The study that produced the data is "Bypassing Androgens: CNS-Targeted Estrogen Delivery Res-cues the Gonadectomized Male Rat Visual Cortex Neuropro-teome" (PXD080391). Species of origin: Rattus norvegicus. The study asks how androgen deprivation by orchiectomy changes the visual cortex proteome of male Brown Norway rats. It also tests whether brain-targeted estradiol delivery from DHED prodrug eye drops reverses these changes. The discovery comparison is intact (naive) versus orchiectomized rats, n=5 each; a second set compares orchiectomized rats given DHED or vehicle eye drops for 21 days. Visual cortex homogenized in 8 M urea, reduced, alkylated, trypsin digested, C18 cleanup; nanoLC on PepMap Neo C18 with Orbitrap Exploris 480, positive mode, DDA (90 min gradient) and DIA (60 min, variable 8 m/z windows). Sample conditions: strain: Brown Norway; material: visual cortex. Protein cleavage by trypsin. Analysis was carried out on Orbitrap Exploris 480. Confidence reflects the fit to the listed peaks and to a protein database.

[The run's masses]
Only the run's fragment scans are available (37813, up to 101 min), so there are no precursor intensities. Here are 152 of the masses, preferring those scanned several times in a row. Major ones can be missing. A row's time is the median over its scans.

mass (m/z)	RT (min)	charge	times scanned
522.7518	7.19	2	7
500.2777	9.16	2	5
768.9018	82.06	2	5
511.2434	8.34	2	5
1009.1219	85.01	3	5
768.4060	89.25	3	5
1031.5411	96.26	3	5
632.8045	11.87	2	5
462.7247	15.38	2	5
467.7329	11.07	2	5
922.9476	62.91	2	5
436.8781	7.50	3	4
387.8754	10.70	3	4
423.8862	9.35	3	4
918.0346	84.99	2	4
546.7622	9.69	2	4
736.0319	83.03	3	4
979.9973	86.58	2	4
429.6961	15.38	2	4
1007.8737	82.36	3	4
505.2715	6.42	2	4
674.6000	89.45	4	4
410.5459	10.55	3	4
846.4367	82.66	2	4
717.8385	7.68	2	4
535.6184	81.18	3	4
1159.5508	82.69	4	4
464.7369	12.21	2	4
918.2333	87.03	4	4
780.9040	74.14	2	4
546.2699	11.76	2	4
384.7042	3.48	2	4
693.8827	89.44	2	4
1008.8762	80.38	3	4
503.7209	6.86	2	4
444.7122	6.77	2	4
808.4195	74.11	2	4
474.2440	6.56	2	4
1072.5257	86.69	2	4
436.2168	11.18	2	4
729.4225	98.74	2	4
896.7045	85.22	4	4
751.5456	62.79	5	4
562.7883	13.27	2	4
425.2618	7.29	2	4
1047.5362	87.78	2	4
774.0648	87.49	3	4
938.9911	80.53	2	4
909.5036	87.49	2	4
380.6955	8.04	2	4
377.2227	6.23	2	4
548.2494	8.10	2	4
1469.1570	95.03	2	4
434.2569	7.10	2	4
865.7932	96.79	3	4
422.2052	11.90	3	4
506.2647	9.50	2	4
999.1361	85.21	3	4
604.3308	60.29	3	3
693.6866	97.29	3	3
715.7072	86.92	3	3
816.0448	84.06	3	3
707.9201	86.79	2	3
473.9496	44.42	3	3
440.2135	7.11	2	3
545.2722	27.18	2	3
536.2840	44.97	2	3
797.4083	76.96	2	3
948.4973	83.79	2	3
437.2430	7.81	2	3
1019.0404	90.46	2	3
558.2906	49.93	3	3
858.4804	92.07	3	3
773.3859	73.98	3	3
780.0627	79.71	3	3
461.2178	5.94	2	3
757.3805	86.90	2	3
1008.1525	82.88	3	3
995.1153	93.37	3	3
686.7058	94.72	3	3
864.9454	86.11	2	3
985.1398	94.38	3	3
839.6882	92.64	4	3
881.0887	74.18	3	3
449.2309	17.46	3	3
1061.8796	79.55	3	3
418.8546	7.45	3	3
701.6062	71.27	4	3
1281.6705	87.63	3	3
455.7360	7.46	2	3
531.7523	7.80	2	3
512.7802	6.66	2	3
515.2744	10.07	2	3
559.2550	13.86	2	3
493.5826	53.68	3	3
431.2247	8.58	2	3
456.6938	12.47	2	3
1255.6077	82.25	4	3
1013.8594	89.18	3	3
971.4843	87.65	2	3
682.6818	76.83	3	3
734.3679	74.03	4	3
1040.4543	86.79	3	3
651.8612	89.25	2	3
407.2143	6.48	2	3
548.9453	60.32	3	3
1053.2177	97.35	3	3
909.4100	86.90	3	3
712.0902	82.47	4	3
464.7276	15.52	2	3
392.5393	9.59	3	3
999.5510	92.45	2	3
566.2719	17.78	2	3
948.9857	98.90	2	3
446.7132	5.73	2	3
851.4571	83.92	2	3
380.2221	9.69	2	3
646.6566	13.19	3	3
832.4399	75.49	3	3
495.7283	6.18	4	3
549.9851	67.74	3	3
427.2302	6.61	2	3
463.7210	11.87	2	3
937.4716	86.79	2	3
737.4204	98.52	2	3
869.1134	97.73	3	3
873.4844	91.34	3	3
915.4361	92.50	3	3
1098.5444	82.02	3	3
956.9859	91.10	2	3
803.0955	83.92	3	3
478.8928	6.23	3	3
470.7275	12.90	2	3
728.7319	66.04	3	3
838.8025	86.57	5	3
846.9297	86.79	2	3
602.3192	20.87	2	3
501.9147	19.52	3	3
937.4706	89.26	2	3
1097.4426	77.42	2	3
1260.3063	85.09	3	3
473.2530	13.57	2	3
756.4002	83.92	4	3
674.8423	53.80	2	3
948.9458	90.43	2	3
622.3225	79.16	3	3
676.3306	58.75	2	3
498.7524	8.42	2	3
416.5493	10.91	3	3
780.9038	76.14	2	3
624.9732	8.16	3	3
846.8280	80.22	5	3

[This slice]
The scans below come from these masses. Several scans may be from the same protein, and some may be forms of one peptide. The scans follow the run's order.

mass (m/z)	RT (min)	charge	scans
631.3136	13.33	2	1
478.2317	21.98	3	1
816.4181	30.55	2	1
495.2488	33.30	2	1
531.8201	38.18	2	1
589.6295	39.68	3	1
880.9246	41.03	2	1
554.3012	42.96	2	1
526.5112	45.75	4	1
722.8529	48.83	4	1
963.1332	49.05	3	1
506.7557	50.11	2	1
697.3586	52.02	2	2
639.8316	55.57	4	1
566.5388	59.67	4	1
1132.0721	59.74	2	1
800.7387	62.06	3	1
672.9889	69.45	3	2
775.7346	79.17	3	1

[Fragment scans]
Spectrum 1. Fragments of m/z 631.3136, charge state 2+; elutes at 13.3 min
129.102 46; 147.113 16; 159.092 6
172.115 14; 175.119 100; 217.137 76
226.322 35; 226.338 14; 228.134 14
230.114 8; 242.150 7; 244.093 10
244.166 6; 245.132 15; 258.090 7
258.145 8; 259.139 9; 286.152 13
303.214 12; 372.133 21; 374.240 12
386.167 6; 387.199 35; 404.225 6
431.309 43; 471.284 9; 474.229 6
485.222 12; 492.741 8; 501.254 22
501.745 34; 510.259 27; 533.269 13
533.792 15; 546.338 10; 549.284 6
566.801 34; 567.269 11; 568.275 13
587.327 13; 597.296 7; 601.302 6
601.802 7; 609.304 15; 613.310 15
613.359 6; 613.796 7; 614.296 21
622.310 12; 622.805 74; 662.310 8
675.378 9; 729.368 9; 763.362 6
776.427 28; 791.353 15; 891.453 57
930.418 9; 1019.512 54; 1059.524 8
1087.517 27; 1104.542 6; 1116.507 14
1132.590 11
Top hit: KWREEQTER [probable, 90%]
Peak labels: 159.092 immonium W | 175.119 y1 | 286.152 y2-H2O | 387.199 y3-H2O | 471.284 b3 | 474.229 y7++ | 533.269 y4 | 567.269 y8++ | 622.310 parent-H2O++ | 622.805 parent-NH3++ | 662.310 y5 | 729.368 b5 | 791.353 y6 | 1059.524 a8 | 1087.517 b8 | 1116.507 y8-NH3

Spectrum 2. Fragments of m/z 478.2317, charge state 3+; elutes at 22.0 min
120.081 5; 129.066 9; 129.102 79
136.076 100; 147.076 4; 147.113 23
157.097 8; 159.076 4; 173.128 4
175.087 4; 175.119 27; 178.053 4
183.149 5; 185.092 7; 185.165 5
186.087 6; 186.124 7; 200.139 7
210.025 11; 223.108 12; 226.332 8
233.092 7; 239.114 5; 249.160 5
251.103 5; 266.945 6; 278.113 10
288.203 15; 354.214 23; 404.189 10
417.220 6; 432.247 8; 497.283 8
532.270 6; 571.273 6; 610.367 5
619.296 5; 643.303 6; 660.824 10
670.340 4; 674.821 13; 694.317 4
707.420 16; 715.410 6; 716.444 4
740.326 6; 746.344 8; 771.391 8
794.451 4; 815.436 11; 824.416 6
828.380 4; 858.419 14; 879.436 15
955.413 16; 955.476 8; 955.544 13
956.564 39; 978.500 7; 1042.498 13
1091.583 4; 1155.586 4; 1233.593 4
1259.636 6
Top hit: YNLYGKDM[Oxidation]KER [probable, 90%]
Peak labels: 136.076 immonium Y | 175.119 y1 | 278.113 b2 | 694.317 y5 | 815.436 y7-CH4SO | 879.436 y7 | 978.500 y8-CH4SO | 1042.498 y8 | 1091.583 y9-CH4SO | 1155.586 y9

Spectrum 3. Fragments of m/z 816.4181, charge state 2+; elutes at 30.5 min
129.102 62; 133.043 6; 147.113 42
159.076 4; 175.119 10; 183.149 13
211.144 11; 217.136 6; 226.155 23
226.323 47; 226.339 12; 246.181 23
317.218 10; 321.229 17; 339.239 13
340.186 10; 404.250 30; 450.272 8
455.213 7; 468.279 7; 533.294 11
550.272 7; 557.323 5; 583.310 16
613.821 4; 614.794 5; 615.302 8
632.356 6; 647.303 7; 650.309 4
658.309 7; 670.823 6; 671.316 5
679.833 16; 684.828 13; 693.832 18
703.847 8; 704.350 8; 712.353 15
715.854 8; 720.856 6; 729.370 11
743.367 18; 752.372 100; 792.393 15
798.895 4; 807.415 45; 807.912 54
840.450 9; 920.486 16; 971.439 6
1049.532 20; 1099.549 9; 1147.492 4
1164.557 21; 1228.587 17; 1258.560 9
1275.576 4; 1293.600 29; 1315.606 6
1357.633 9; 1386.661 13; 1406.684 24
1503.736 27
Top hit: KPLEDEKC[Carbamidomethyl]VESAVK [confident, 99%]
Peak labels: 129.102 y1-H2O | 133.043 immonium C(cam) | 147.113 y1 | 159.076 int SA | 183.149 int PL-CO | 211.144 int PL | 226.155 b2 | 246.181 y2 | 317.218 y3 | 321.229 b3-H2O | 339.239 b3 | 340.186 int PLE | 404.250 y4 | 450.272 b4-H2O | 455.213 int PLED | 468.279 b4 | 533.294 y5 | 550.272 b9++ | 583.310 b5 | 614.794 b10++ | 632.356 y6 | 647.303 y11++ | 658.309 b11++ | 684.828 b12-H2O++ | 693.832 b12++ | 703.847 y12++ | 704.350 y12++ isotope | 712.353 b6 | 743.367 b13++ | 752.372 y13++ | 792.393 y7 | 807.415 parent-H2O++ | 807.912 parent-NH3++ | 840.450 b7 | 920.486 y8 | 1049.532 y9 | 1099.549 b9 | 1164.557 y10 | 1228.587 b10 | 1293.600 y11 | 1386.661 b12 | 1406.684 y12 | 1503.736 y13

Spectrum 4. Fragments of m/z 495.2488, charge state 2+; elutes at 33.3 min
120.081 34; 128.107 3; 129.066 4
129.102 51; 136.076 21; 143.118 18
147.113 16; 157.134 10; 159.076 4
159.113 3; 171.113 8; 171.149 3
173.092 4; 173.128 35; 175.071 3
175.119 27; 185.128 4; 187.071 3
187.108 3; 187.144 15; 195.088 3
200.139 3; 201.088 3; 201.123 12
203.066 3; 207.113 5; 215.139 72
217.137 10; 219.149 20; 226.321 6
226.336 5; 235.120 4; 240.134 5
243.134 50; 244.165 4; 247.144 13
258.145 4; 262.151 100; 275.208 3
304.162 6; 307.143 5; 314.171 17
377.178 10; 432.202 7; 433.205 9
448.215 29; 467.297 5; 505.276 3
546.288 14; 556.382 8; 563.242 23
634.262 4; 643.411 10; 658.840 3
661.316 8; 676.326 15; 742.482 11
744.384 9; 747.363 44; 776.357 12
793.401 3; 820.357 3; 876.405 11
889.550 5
Top hit: LEALDAN[Deamidated]SR [confident, 99%]
Peak labels: 157.134 int AL-CO | 159.076 int DA-CO | 173.092 int EA-CO | 175.071 int N[Deamidated]S-CO | 175.119 y1 | 185.128 int AL | 187.071 int DA | 201.088 int EA | 203.066 int N[Deamidated]S | 215.139 a2 | 243.134 b2 | 262.151 y2 | 314.171 b3 | 377.178 y3 | 448.215 y4 | 563.242 y5 | 676.326 y6 | 747.363 y7 | 876.405 y8

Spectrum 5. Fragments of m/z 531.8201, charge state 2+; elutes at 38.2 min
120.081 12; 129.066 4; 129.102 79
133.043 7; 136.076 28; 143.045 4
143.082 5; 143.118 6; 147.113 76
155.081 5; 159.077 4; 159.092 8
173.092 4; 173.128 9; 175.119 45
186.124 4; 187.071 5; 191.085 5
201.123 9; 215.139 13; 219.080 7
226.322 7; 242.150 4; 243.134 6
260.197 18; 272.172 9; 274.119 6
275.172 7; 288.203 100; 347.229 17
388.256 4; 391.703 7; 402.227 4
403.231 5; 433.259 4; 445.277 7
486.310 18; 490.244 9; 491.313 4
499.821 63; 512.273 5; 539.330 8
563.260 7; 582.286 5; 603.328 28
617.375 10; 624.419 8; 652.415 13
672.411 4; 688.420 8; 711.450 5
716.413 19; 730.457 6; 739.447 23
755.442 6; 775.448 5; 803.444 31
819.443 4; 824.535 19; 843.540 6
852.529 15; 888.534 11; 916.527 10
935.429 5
Top hit: M[Oxidation]RSVLISLK [confident, 99%]
Peak labels: 129.102 y1-H2O | 147.113 y1 | 260.197 y2 | 347.229 y3 | 402.227 b7++ | 490.244 b4 | 499.821 parent-CH4SO++ | 539.330 b5-CH4SO | 603.328 b5 | 652.415 b6-CH4SO | 688.420 a6 | 716.413 b6 | 739.447 b7-CH4SO | 775.448 a7 | 803.444 b7 | 852.529 b8-CH4SO | 888.534 a8 | 916.527 b8

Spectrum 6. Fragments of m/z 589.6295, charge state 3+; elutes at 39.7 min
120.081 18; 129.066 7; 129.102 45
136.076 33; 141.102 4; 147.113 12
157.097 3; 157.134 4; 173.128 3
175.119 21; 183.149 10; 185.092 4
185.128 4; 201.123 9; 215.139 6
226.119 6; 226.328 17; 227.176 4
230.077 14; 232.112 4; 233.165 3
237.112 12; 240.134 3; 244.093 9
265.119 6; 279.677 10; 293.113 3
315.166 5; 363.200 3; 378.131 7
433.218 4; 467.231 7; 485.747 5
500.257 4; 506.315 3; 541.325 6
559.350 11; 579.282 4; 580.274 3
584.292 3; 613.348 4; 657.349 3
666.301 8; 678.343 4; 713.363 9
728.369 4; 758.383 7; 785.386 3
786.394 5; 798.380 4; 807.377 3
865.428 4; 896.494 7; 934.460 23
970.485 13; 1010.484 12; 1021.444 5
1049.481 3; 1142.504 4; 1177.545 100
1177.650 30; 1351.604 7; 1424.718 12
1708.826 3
Top hit: GGDLPSDKAKFENFNK [likely, 65%]; else something unlisted [unlikely, 35%]
Peak labels: 120.081 immonium F | 129.102 y1-H2O | 147.113 y1 | 230.077 b3 | 798.380 y6 | 1424.718 y12
Apparently also in the isolation window: YEDIKSKEEQELHDIHSTR, 4+, precursor 590.04. Ions: 175.119 y1 | 293.113 b2 | 363.200 y3 | 500.257 y4 | 728.369 y6 | 865.428 y7 | 1708.826 y14

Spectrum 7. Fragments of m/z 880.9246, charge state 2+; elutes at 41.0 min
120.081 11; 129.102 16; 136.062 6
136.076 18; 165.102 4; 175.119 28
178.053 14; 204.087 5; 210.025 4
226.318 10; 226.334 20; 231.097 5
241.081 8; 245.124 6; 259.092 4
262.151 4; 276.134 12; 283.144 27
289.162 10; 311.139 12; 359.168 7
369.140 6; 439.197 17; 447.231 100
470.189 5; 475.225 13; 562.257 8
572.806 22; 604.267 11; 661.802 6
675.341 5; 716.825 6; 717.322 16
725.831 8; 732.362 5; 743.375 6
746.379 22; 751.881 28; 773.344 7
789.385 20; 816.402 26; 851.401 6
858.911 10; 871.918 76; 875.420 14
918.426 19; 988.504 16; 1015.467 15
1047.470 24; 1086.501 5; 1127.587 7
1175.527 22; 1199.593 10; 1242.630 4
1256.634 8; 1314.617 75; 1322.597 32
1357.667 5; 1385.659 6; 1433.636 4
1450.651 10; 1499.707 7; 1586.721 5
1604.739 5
Top hit: EEQTERLEALDANSR [confident, 99%]
Peak labels: 175.119 y1 | 231.097 a2 | 241.081 b2-H2O | 245.124 y2-NH3 | 259.092 b2 | 262.151 y2 | 359.168 y3-NH3 | 369.140 b3-H2O | 447.231 y4 | 470.189 b4-H2O | 562.257 y5 | 572.806 y10++ | 675.341 y6 | 746.379 y7 | 751.881 y13++ | 773.344 b6 | 816.402 y14++ | 871.918 parent-H2O++ | 875.420 y8 | 988.504 y9 | 1015.467 b8 | 1086.501 b9 | 1127.587 y10-NH3 | 1199.593 b10 | 1314.617 b11 | 1357.667 y12-NH3 | 1385.659 b12 | 1499.707 b13 | 1586.721 b14
Apparently also in the isolation window: YFQFQEEGKEGENR, 2+, precursor 880.90. Ions: 289.162 y2 | 311.139 b2 | 439.197 b3 | 475.225 y4 | 604.267 y5 | 732.362 y6 | 789.385 y7 | 918.426 y8 | 1047.470 y9 | 1175.527 y10 | 1322.597 y11 | 1450.651 y12

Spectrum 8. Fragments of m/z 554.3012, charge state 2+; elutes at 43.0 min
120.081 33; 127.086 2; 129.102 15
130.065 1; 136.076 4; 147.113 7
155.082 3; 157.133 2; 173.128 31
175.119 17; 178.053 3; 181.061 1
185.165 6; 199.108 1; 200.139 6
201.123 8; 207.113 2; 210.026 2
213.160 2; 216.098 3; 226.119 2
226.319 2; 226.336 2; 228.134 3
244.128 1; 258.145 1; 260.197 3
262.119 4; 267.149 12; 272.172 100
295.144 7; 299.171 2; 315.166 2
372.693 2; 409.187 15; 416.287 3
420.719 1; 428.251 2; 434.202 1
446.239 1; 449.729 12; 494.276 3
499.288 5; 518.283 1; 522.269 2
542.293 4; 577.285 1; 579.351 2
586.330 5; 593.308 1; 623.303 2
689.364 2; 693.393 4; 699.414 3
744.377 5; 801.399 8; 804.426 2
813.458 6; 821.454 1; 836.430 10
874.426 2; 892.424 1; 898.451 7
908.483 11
Top hit: FFNIAKDPR [confident, 99%]
Peak labels: 120.081 immonium F | 175.119 y1 | 200.139 int AK | 228.134 int NI | 244.128 int KD | 262.119 int FN | 267.149 a2 | 272.172 y2 | 295.144 b2 | 299.171 int NIA | 315.166 int AKD | 409.187 b3 | 428.251 int IAKD | 446.239 int FNIA | 494.276 a4 | 522.269 b4 | 586.330 y5 | 593.308 b5 | 699.414 y6 | 813.458 y7 | 836.430 b7

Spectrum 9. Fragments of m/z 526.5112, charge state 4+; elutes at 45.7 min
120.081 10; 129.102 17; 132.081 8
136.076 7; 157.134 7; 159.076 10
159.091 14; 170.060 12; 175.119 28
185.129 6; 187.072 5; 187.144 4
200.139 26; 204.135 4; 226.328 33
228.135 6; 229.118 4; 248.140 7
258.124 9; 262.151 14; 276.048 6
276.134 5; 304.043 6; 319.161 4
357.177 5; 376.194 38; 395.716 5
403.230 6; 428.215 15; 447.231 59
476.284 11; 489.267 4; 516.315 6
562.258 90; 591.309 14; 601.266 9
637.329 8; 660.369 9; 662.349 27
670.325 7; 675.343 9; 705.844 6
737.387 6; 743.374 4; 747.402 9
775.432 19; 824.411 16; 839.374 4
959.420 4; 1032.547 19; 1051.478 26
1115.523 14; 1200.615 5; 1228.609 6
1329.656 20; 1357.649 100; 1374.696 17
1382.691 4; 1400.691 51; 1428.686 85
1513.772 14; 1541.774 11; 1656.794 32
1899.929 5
Relative to scan 7, this peptide measures about 342.18 Da heavier. The peaks in common include that scan's y1, y2, y4, y5 and y6. Moved by the same mass: scan 7's b6 to 1115.523 (b8 here), b8 to 1357.649 (b10 here), b9 to 1428.686 (b11 here), b10 to 1541.774 (b12 here), b11 to 1656.794 (b13 here).
Top hit: WREEQTERLEALDANSR [confident, 99%]
Peak labels: 157.134 int AL-CO | 159.076 int DA-CO | 159.091 immonium W | 175.119 y1 | 185.129 int AL | 187.072 int DA | 229.118 int LD | 262.151 y2 | 376.194 y3 | 447.231 y4 | 562.258 y5 | 637.329 y11++ | 670.325 b10-H2O++ | 675.343 y6 | 705.844 b11-H2O++ | 743.374 y13-NH3++ | 959.420 b7 | 1115.523 b8 | 1200.615 a9 | 1228.609 b9 | 1329.656 a10 | 1357.649 b10 | 1374.696 y12 | 1400.691 a11 | 1428.686 b11 | 1513.772 a12 | 1541.774 b12 | 1656.794 b13 | 1899.929 y16-NH3
Apparently also in the isolation window: NLSTFAVDGK, 2+, precursor 526.27. Ions: 204.135 y2 | 228.135 b2 | 319.161 y3 | 489.267 y5 | 737.387 y7 | 824.411 y8

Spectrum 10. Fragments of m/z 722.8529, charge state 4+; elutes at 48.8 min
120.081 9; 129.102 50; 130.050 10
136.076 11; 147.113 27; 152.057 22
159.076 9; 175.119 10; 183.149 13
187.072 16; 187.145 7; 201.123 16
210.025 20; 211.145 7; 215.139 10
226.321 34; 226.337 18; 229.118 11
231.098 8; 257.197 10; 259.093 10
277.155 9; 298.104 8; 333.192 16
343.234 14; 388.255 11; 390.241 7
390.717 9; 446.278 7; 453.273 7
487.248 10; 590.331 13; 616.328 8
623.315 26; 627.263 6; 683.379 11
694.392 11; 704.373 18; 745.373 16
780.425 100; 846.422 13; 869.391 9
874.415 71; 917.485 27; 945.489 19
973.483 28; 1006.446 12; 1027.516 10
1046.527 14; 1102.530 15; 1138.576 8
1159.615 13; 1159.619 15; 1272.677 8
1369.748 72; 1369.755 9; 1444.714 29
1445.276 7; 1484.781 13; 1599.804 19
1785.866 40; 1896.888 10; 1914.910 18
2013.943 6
Top hit: KKTEEEEVEGEDDPILEHPPENPVK via the M+1 peak [confident, 99%]
Peak labels: 129.102 b2++ | 147.113 y1 | 159.076 int EG-CO | 183.149 int PI-CO | 187.072 int EG | 201.123 int EV-CO | 211.145 int PI | 229.118 int EV | 231.098 int TE | 257.197 b2 | 259.093 int EE | 343.234 y3 | 390.717 y7++ | 453.273 int PILE | 487.248 b8++ | 590.331 int PILEH | 616.328 b5 | 683.379 y6 | 745.373 b6 | 780.425 y7 | 846.422 a7 | 874.415 b7 | 917.485 y8 | 945.489 a8 | 973.483 b8 | 1046.527 y9 | 1102.530 b9 | 1159.615 y10 | 1369.748 y12 | 1484.781 y13 | 1599.804 y14 | 1785.866 y16 | 1896.888 y17-H2O | 1914.910 y17

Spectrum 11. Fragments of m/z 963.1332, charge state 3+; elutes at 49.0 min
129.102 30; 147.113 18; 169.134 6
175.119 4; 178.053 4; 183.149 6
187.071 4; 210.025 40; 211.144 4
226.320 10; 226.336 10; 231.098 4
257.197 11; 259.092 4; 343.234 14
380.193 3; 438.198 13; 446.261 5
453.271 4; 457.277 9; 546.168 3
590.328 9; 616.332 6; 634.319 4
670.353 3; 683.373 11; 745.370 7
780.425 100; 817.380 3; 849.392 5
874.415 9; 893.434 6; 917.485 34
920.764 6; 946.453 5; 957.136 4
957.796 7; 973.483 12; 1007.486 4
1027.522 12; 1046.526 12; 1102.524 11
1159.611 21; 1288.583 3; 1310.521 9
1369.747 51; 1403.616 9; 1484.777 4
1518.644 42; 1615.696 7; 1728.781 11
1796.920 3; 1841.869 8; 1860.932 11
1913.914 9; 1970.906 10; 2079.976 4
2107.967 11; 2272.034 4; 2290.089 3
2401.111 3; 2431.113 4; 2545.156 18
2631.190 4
Top hit: KKTEEEEVEGEDDPILEHPPENPVK [confident, 99%]
Peak labels: 129.102 b2++ | 147.113 y1 | 183.149 int PI-CO | 187.071 int EG | 211.144 int PI | 231.098 int TE | 257.197 b2 | 259.092 int EE | 343.234 y3 | 380.193 int LEH | 438.198 int PPEN | 453.271 int PILE | 457.277 y4 | 590.328 int PILEH | 616.332 b5 | 634.319 int PPENPV | 683.373 y6 | 745.370 b6 | 780.425 y7 | 874.415 b7 | 893.434 y16++ | 917.485 y8 | 957.136 parent-H2O+++ | 973.483 b8 | 1007.486 y18++ | 1046.526 y9 | 1102.524 b9 | 1159.611 y10 | 1288.583 b11 | 1369.747 y12 | 1403.616 b12 | 1484.777 y13 | 1518.644 b13 | 1615.696 b14 | 1728.781 b15 | 1841.869 b16 | 1970.906 b17 | 2079.976 a18 | 2107.967 b18 | 2401.111 y21 | 2431.113 b21 | 2545.156 b22 | 2631.190 y23

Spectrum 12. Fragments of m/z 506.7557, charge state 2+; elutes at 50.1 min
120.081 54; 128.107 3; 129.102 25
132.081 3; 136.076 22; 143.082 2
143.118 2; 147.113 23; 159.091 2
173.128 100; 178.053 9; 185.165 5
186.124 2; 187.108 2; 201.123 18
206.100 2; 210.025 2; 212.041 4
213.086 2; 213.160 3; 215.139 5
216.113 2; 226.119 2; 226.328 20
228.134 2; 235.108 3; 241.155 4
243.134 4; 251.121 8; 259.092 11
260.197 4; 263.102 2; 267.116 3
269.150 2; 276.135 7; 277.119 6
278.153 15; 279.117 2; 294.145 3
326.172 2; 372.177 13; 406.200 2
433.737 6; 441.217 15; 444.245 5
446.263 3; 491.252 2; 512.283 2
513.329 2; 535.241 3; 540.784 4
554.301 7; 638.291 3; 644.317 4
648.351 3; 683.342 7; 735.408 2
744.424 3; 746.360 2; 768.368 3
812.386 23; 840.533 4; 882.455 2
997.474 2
Top hit: SLEEIYMK [confident, 99%]
Peak labels: 129.102 y1-H2O | 136.076 immonium Y | 147.113 y1 | 173.128 a2 | 201.123 b2 | 215.139 int LE-CO | 243.134 int LE | 259.092 int EE | 278.153 y2 | 372.177 int LEE | 406.200 int EIY | 441.217 y3 | 535.241 int EEIY | 554.301 y4 | 683.342 y5 | 812.386 y6

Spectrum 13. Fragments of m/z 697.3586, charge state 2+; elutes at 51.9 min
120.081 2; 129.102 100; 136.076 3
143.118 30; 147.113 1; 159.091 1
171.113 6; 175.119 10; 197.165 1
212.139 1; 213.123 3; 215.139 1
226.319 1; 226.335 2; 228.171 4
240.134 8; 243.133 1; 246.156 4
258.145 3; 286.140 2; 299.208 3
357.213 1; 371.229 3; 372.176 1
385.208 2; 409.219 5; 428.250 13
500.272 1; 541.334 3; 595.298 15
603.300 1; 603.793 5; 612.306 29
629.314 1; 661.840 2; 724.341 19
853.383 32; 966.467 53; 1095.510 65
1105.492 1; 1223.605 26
Top hit: AVKELEEWYAR [confident, 99%]
Peak labels: 136.076 immonium Y | 143.118 a2 | 159.091 immonium W | 171.113 b2 | 175.119 y1 | 215.139 int EL-CO | 228.171 int VK | 240.134 int KE-H2O | 243.133 int EL | 246.156 y2 | 258.145 int KE | 299.208 b3 | 357.213 int VKE | 371.229 int KEL | 372.176 int ELE | 409.219 y3 | 428.250 b4 | 500.272 int KELE | 541.334 b5 | 595.298 y4 | 603.300 y9-H2O++ | 603.793 y9-NH3++ | 612.306 y9++ | 661.840 y10++ | 724.341 y5 | 853.383 y6 | 966.467 y7 | 1095.510 y8 | 1223.605 y9

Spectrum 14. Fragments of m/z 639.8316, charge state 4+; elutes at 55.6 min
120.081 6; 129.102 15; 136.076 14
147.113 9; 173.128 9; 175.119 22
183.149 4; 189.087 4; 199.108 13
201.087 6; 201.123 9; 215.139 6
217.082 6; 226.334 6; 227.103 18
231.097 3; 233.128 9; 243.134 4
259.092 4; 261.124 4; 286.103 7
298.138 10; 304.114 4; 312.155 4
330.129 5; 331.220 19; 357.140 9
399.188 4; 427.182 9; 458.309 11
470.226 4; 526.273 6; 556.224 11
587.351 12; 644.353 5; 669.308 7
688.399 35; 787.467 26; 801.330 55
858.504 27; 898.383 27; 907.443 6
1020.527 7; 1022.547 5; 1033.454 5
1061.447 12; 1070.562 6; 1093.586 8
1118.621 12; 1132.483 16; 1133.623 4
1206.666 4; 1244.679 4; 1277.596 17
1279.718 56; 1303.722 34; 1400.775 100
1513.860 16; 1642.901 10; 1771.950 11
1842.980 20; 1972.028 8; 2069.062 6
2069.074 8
Top hit: ISESAPEAEELPPIAHGAPITDRR [confident, 99%]
Peak labels: 173.128 a2 | 175.119 y1 | 201.123 b2 | 286.103 int SES-H2O | 298.138 int APE | 304.114 int SES | 312.155 b3-H2O | 330.129 int EAE | 331.220 y2 | 399.188 b4-H2O | 427.182 int PEAE | 470.226 b5-H2O | 556.224 int PEAEE | 669.308 int PEAEEL | 1022.547 y9 | 1070.562 y20++ | 1093.586 y10 | 1206.666 y11 | 1303.722 y12 | 1400.775 y13 | 1513.860 y14 | 1642.901 y15 | 1771.950 y16 | 1842.980 y17 | 1972.028 y18 | 2069.074 y19
Apparently also in the isolation window: RPSANC[Carbamidomethyl]DPYAVTEAIVR, 3+, precursor 640.32. Ions: 458.309 y4 | 526.273 b5 | 587.351 y5 | 688.399 y6 | 787.467 y7 | 801.330 b7 | 858.504 y8 | 898.383 b8 | 1061.447 b9 | 1118.621 y10 | 1132.483 b10

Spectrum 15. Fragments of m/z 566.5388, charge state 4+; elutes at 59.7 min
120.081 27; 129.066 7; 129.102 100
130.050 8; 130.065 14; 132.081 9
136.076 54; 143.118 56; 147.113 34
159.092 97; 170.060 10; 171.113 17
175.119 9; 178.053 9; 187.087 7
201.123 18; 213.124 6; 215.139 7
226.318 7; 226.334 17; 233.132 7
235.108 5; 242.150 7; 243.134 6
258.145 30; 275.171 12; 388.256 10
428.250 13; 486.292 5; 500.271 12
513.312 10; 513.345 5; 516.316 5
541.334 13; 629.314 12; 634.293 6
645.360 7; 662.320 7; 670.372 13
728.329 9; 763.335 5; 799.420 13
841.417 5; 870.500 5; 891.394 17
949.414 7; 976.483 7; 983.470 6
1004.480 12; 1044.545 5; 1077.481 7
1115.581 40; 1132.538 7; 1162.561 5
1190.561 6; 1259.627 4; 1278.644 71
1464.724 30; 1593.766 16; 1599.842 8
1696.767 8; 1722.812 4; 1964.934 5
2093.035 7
Compared with scan 13, the neutral mass is about 869.42 Da heavier. The peaks in common include scan 13's b2, b4 and b5. Shifted by that mass: scan 13's y1 to 1044.545 (y8 here), y2 to 1115.581 (y9 here), y3 to 1278.644 (y10 here), y4 to 1464.724 (y11 here), y5 to 1593.766 (y12 here).
Top hit: AVKELEEWYARQDEQLQK [confident, 99%]
Peak labels: 129.102 y1-H2O | 136.076 immonium Y | 143.118 a2 | 147.113 y1 | 159.092 immonium W | 171.113 b2 | 215.139 int EL-CO | 235.108 int YA | 242.150 int QL | 243.134 int EL | 258.145 y2-NH3 | 275.171 y2 | 388.256 y3 | 428.250 b4 | 500.271 int KELE | 516.316 y4 | 541.334 b5 | 645.360 y5 | 670.372 b6 | 799.420 b7 | 1044.545 y8 | 1115.581 y9 | 1278.644 y10 | 1464.724 y11 | 1593.766 y12 | 1722.812 y13 | 1964.934 y15 | 2093.035 y16

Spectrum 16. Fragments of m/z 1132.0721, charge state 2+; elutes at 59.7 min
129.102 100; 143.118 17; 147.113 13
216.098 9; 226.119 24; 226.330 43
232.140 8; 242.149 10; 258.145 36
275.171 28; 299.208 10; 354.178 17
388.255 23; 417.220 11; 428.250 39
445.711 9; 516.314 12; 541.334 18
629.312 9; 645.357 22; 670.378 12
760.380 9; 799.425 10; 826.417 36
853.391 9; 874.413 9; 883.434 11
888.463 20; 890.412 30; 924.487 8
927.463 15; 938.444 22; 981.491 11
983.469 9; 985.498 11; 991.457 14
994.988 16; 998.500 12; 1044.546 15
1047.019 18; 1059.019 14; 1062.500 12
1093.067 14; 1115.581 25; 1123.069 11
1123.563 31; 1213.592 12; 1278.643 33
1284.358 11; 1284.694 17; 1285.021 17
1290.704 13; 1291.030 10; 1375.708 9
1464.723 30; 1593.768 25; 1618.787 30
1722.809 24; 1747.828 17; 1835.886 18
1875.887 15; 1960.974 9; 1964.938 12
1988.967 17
Same neutral mass as scan 15, in a different charge state and at about the same time. The peaks in common include that scan's y5, y8, y9, y10, y11, y12, y13 and y15.
Top hit: AVKELEEWYARQDEQLQK [confident, 99%]
Peak labels: 129.102 y1-H2O | 143.118 a2 | 147.113 y1 | 242.149 int QL | 258.145 y2-NH3 | 275.171 y2 | 299.208 b3 | 388.255 y3 | 428.250 b4 | 516.314 y4 | 541.334 b5 | 645.357 y5 | 670.378 b6 | 760.380 y6 | 799.425 b7 | 853.391 y13-NH3++ | 874.413 b14++ | 938.444 b15++ | 985.498 b8 | 994.988 b16++ | 1044.546 y8 | 1047.019 y16++ | 1059.019 b17++ | 1115.581 y9 | 1123.069 parent-H2O++ | 1123.563 parent-NH3++ | 1278.643 y10 | 1375.708 b11 | 1464.723 y11 | 1593.768 y12 | 1618.787 b13 | 1722.809 y13 | 1747.828 b14 | 1835.886 y14 | 1875.887 b15 | 1960.974 a16 | 1964.938 y15 | 1988.967 b16

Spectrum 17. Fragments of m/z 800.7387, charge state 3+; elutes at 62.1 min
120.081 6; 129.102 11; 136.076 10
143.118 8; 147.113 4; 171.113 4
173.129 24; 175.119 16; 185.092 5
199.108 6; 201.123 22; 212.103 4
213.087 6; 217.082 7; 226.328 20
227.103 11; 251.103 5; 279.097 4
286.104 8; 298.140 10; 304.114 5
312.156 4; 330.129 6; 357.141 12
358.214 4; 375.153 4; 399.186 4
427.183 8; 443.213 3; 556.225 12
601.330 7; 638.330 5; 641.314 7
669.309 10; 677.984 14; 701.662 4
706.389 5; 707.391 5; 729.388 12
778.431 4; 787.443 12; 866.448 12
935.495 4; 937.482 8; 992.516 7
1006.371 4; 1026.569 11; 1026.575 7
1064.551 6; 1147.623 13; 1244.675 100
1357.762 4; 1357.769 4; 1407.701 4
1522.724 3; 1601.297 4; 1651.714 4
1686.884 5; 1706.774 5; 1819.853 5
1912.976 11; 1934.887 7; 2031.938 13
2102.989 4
Relative to scan 14, this peptide measures about 156.10 Da lighter. Recurring here: scan 14's b2 and y1. Moved by the same mass: that scan's y9 to 866.448 (y8 here), y10 to 937.482 (y9 here), y12 to 1147.623 (y11 here), y13 to 1244.675 (y12 here), y14 to 1357.762 (y13 here).
Top hit: ISESAPEAEELPPIAHGAPITDR [confident, 99%]
Peak labels: 173.129 a2 | 175.119 y1 | 199.108 int PE-CO | 201.123 b2 | 217.082 int SE | 227.103 int PE | 286.104 int SES-H2O | 298.140 int APE | 304.114 int SES | 312.156 b3-H2O | 330.129 int EAE | 375.153 int SESA | 399.186 b4-H2O | 427.183 int PEAE | 443.213 int AEEL | 556.225 int PEAEE | 601.330 y5 | 669.309 int PEAEEL | 729.388 y7 | 866.448 y8 | 937.482 y9 | 992.516 y19++ | 1147.623 y11 | 1244.675 y12 | 1357.762 y13 | 1686.884 y16 | 1912.976 y18

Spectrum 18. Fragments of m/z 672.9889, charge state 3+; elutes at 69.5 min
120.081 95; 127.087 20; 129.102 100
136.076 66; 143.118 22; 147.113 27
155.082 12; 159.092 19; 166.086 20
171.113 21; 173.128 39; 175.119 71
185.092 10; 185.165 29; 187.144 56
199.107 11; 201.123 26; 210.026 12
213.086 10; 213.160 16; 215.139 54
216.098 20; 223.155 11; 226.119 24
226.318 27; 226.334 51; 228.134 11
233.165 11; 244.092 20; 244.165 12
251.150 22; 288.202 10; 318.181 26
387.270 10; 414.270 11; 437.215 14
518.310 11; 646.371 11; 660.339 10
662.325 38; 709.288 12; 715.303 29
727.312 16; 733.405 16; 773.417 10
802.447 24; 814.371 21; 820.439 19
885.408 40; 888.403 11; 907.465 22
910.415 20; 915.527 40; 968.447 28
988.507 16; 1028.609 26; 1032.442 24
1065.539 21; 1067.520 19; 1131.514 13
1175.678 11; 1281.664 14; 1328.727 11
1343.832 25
Top hit: TPSFMYPQGTSSSQMVLR [confident, 99%]
Peak labels: 120.081 immonium F | 136.076 immonium Y | 171.113 a2 | 175.119 y1 | 199.107 b2 | 251.150 y4-NH3++ | 288.202 y2 | 387.270 y3 | 518.310 y4 | 646.371 y5 | 727.312 b6 | 733.405 y6 | 820.439 y7 | 907.465 y8 | 1065.539 y10

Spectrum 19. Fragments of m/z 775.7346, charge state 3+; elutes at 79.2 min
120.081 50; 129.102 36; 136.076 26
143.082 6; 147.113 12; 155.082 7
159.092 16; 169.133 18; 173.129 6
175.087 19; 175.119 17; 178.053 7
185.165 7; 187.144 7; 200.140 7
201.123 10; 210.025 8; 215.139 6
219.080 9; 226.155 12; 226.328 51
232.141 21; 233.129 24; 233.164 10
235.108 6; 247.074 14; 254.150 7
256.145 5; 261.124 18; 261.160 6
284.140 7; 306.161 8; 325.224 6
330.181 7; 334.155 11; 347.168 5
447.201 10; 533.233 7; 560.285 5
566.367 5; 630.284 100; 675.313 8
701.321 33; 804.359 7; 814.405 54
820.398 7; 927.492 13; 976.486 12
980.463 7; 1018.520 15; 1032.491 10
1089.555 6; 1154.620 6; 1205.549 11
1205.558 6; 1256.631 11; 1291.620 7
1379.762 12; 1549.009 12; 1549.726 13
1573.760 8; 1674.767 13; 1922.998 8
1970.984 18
Top hit: AAPYWLDEPKNLILAPGEDGR [confident, 99%]
Peak labels: 136.076 immonium Y | 143.082 b2 | 159.092 immonium W | 175.119 y1 | 232.141 y2 | 347.168 y3 | 447.201 int PYW | 533.233 y5 | 560.285 int PYWL | 566.367 int PKNLI | 630.284 y6 | 675.313 int PYWLD | 701.321 y7 | 804.359 int PYWLDE | 814.405 y8 | 927.492 y9 | 1154.620 y11 | 1379.762 y13 | 1922.998 y17

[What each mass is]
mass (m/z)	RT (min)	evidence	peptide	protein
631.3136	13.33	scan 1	KWREEQTER	Clta
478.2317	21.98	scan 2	YNLYGKDM[Oxidation]KER	Gsta3 (or a close relative)
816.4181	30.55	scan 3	KPLEDEKC[Carbamidomethyl]VESAVK	Gsta3
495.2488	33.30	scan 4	LEALDAN[Deamidated]SR	Clta
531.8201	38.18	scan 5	M[Oxidation]RSVLISLK	Clta
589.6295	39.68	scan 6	GGDLPSDKAKFENFNK (uncertain)	Nfasc, if the peptide is right
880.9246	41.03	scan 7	EEQTERLEALDANSR	Clta
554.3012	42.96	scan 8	FFNIAKDPR	Nfasc
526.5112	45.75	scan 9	WREEQTERLEALDANSR	Clta
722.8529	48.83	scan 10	KKTEEEEVEGEDDPILEHPPENPVK via the M+1 peak	Impact
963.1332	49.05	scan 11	KKTEEEEVEGEDDPILEHPPENPVK	Impact
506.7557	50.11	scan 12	SLEEIYMK	Impact
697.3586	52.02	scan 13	AVKELEEWYAR	Clta
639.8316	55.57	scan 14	ISESAPEAEELPPIAHGAPITDRR	Impact
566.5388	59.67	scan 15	AVKELEEWYARQDEQLQK	Clta
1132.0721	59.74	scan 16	AVKELEEWYARQDEQLQK	Clta
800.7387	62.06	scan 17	ISESAPEAEELPPIAHGAPITDR	Impact
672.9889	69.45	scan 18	TPSFMYPQGTSSSQMVLR	Nfasc
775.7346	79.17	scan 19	AAPYWLDEPKNLILAPGEDGR	Nfasc

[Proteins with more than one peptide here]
- Scans 1, 4, 5, 7, 9, 13, 15 and 16: 7 peptides of Clathrin light chain A (Clta, P08081). These scans cover residues 112-129, 139-156 and 234-242 of its 248 residues.
- Scans 2 and 3: 2 peptides of Glutathione S-transferase alpha-3 (Gsta3, P04904). These scans cover residues 79-89 and 205-218 of its 221 residues. 1 of the peptides could also come from a close relative.
- Scans 8, 18 and 19: 3 peptides of Neurofascin (Nfasc, P97685). These scans cover residues 81-89, 243-260 and 335-355 of its 1240 residues. Scan 6 may belong here too.
- Scans 10, 11, 12, 14 and 17: 4 peptides of Protein IMPACT (Impact, Q5GFD9). These scans cover residues 88-95, 128-152 and 158-181 of its 317 residues.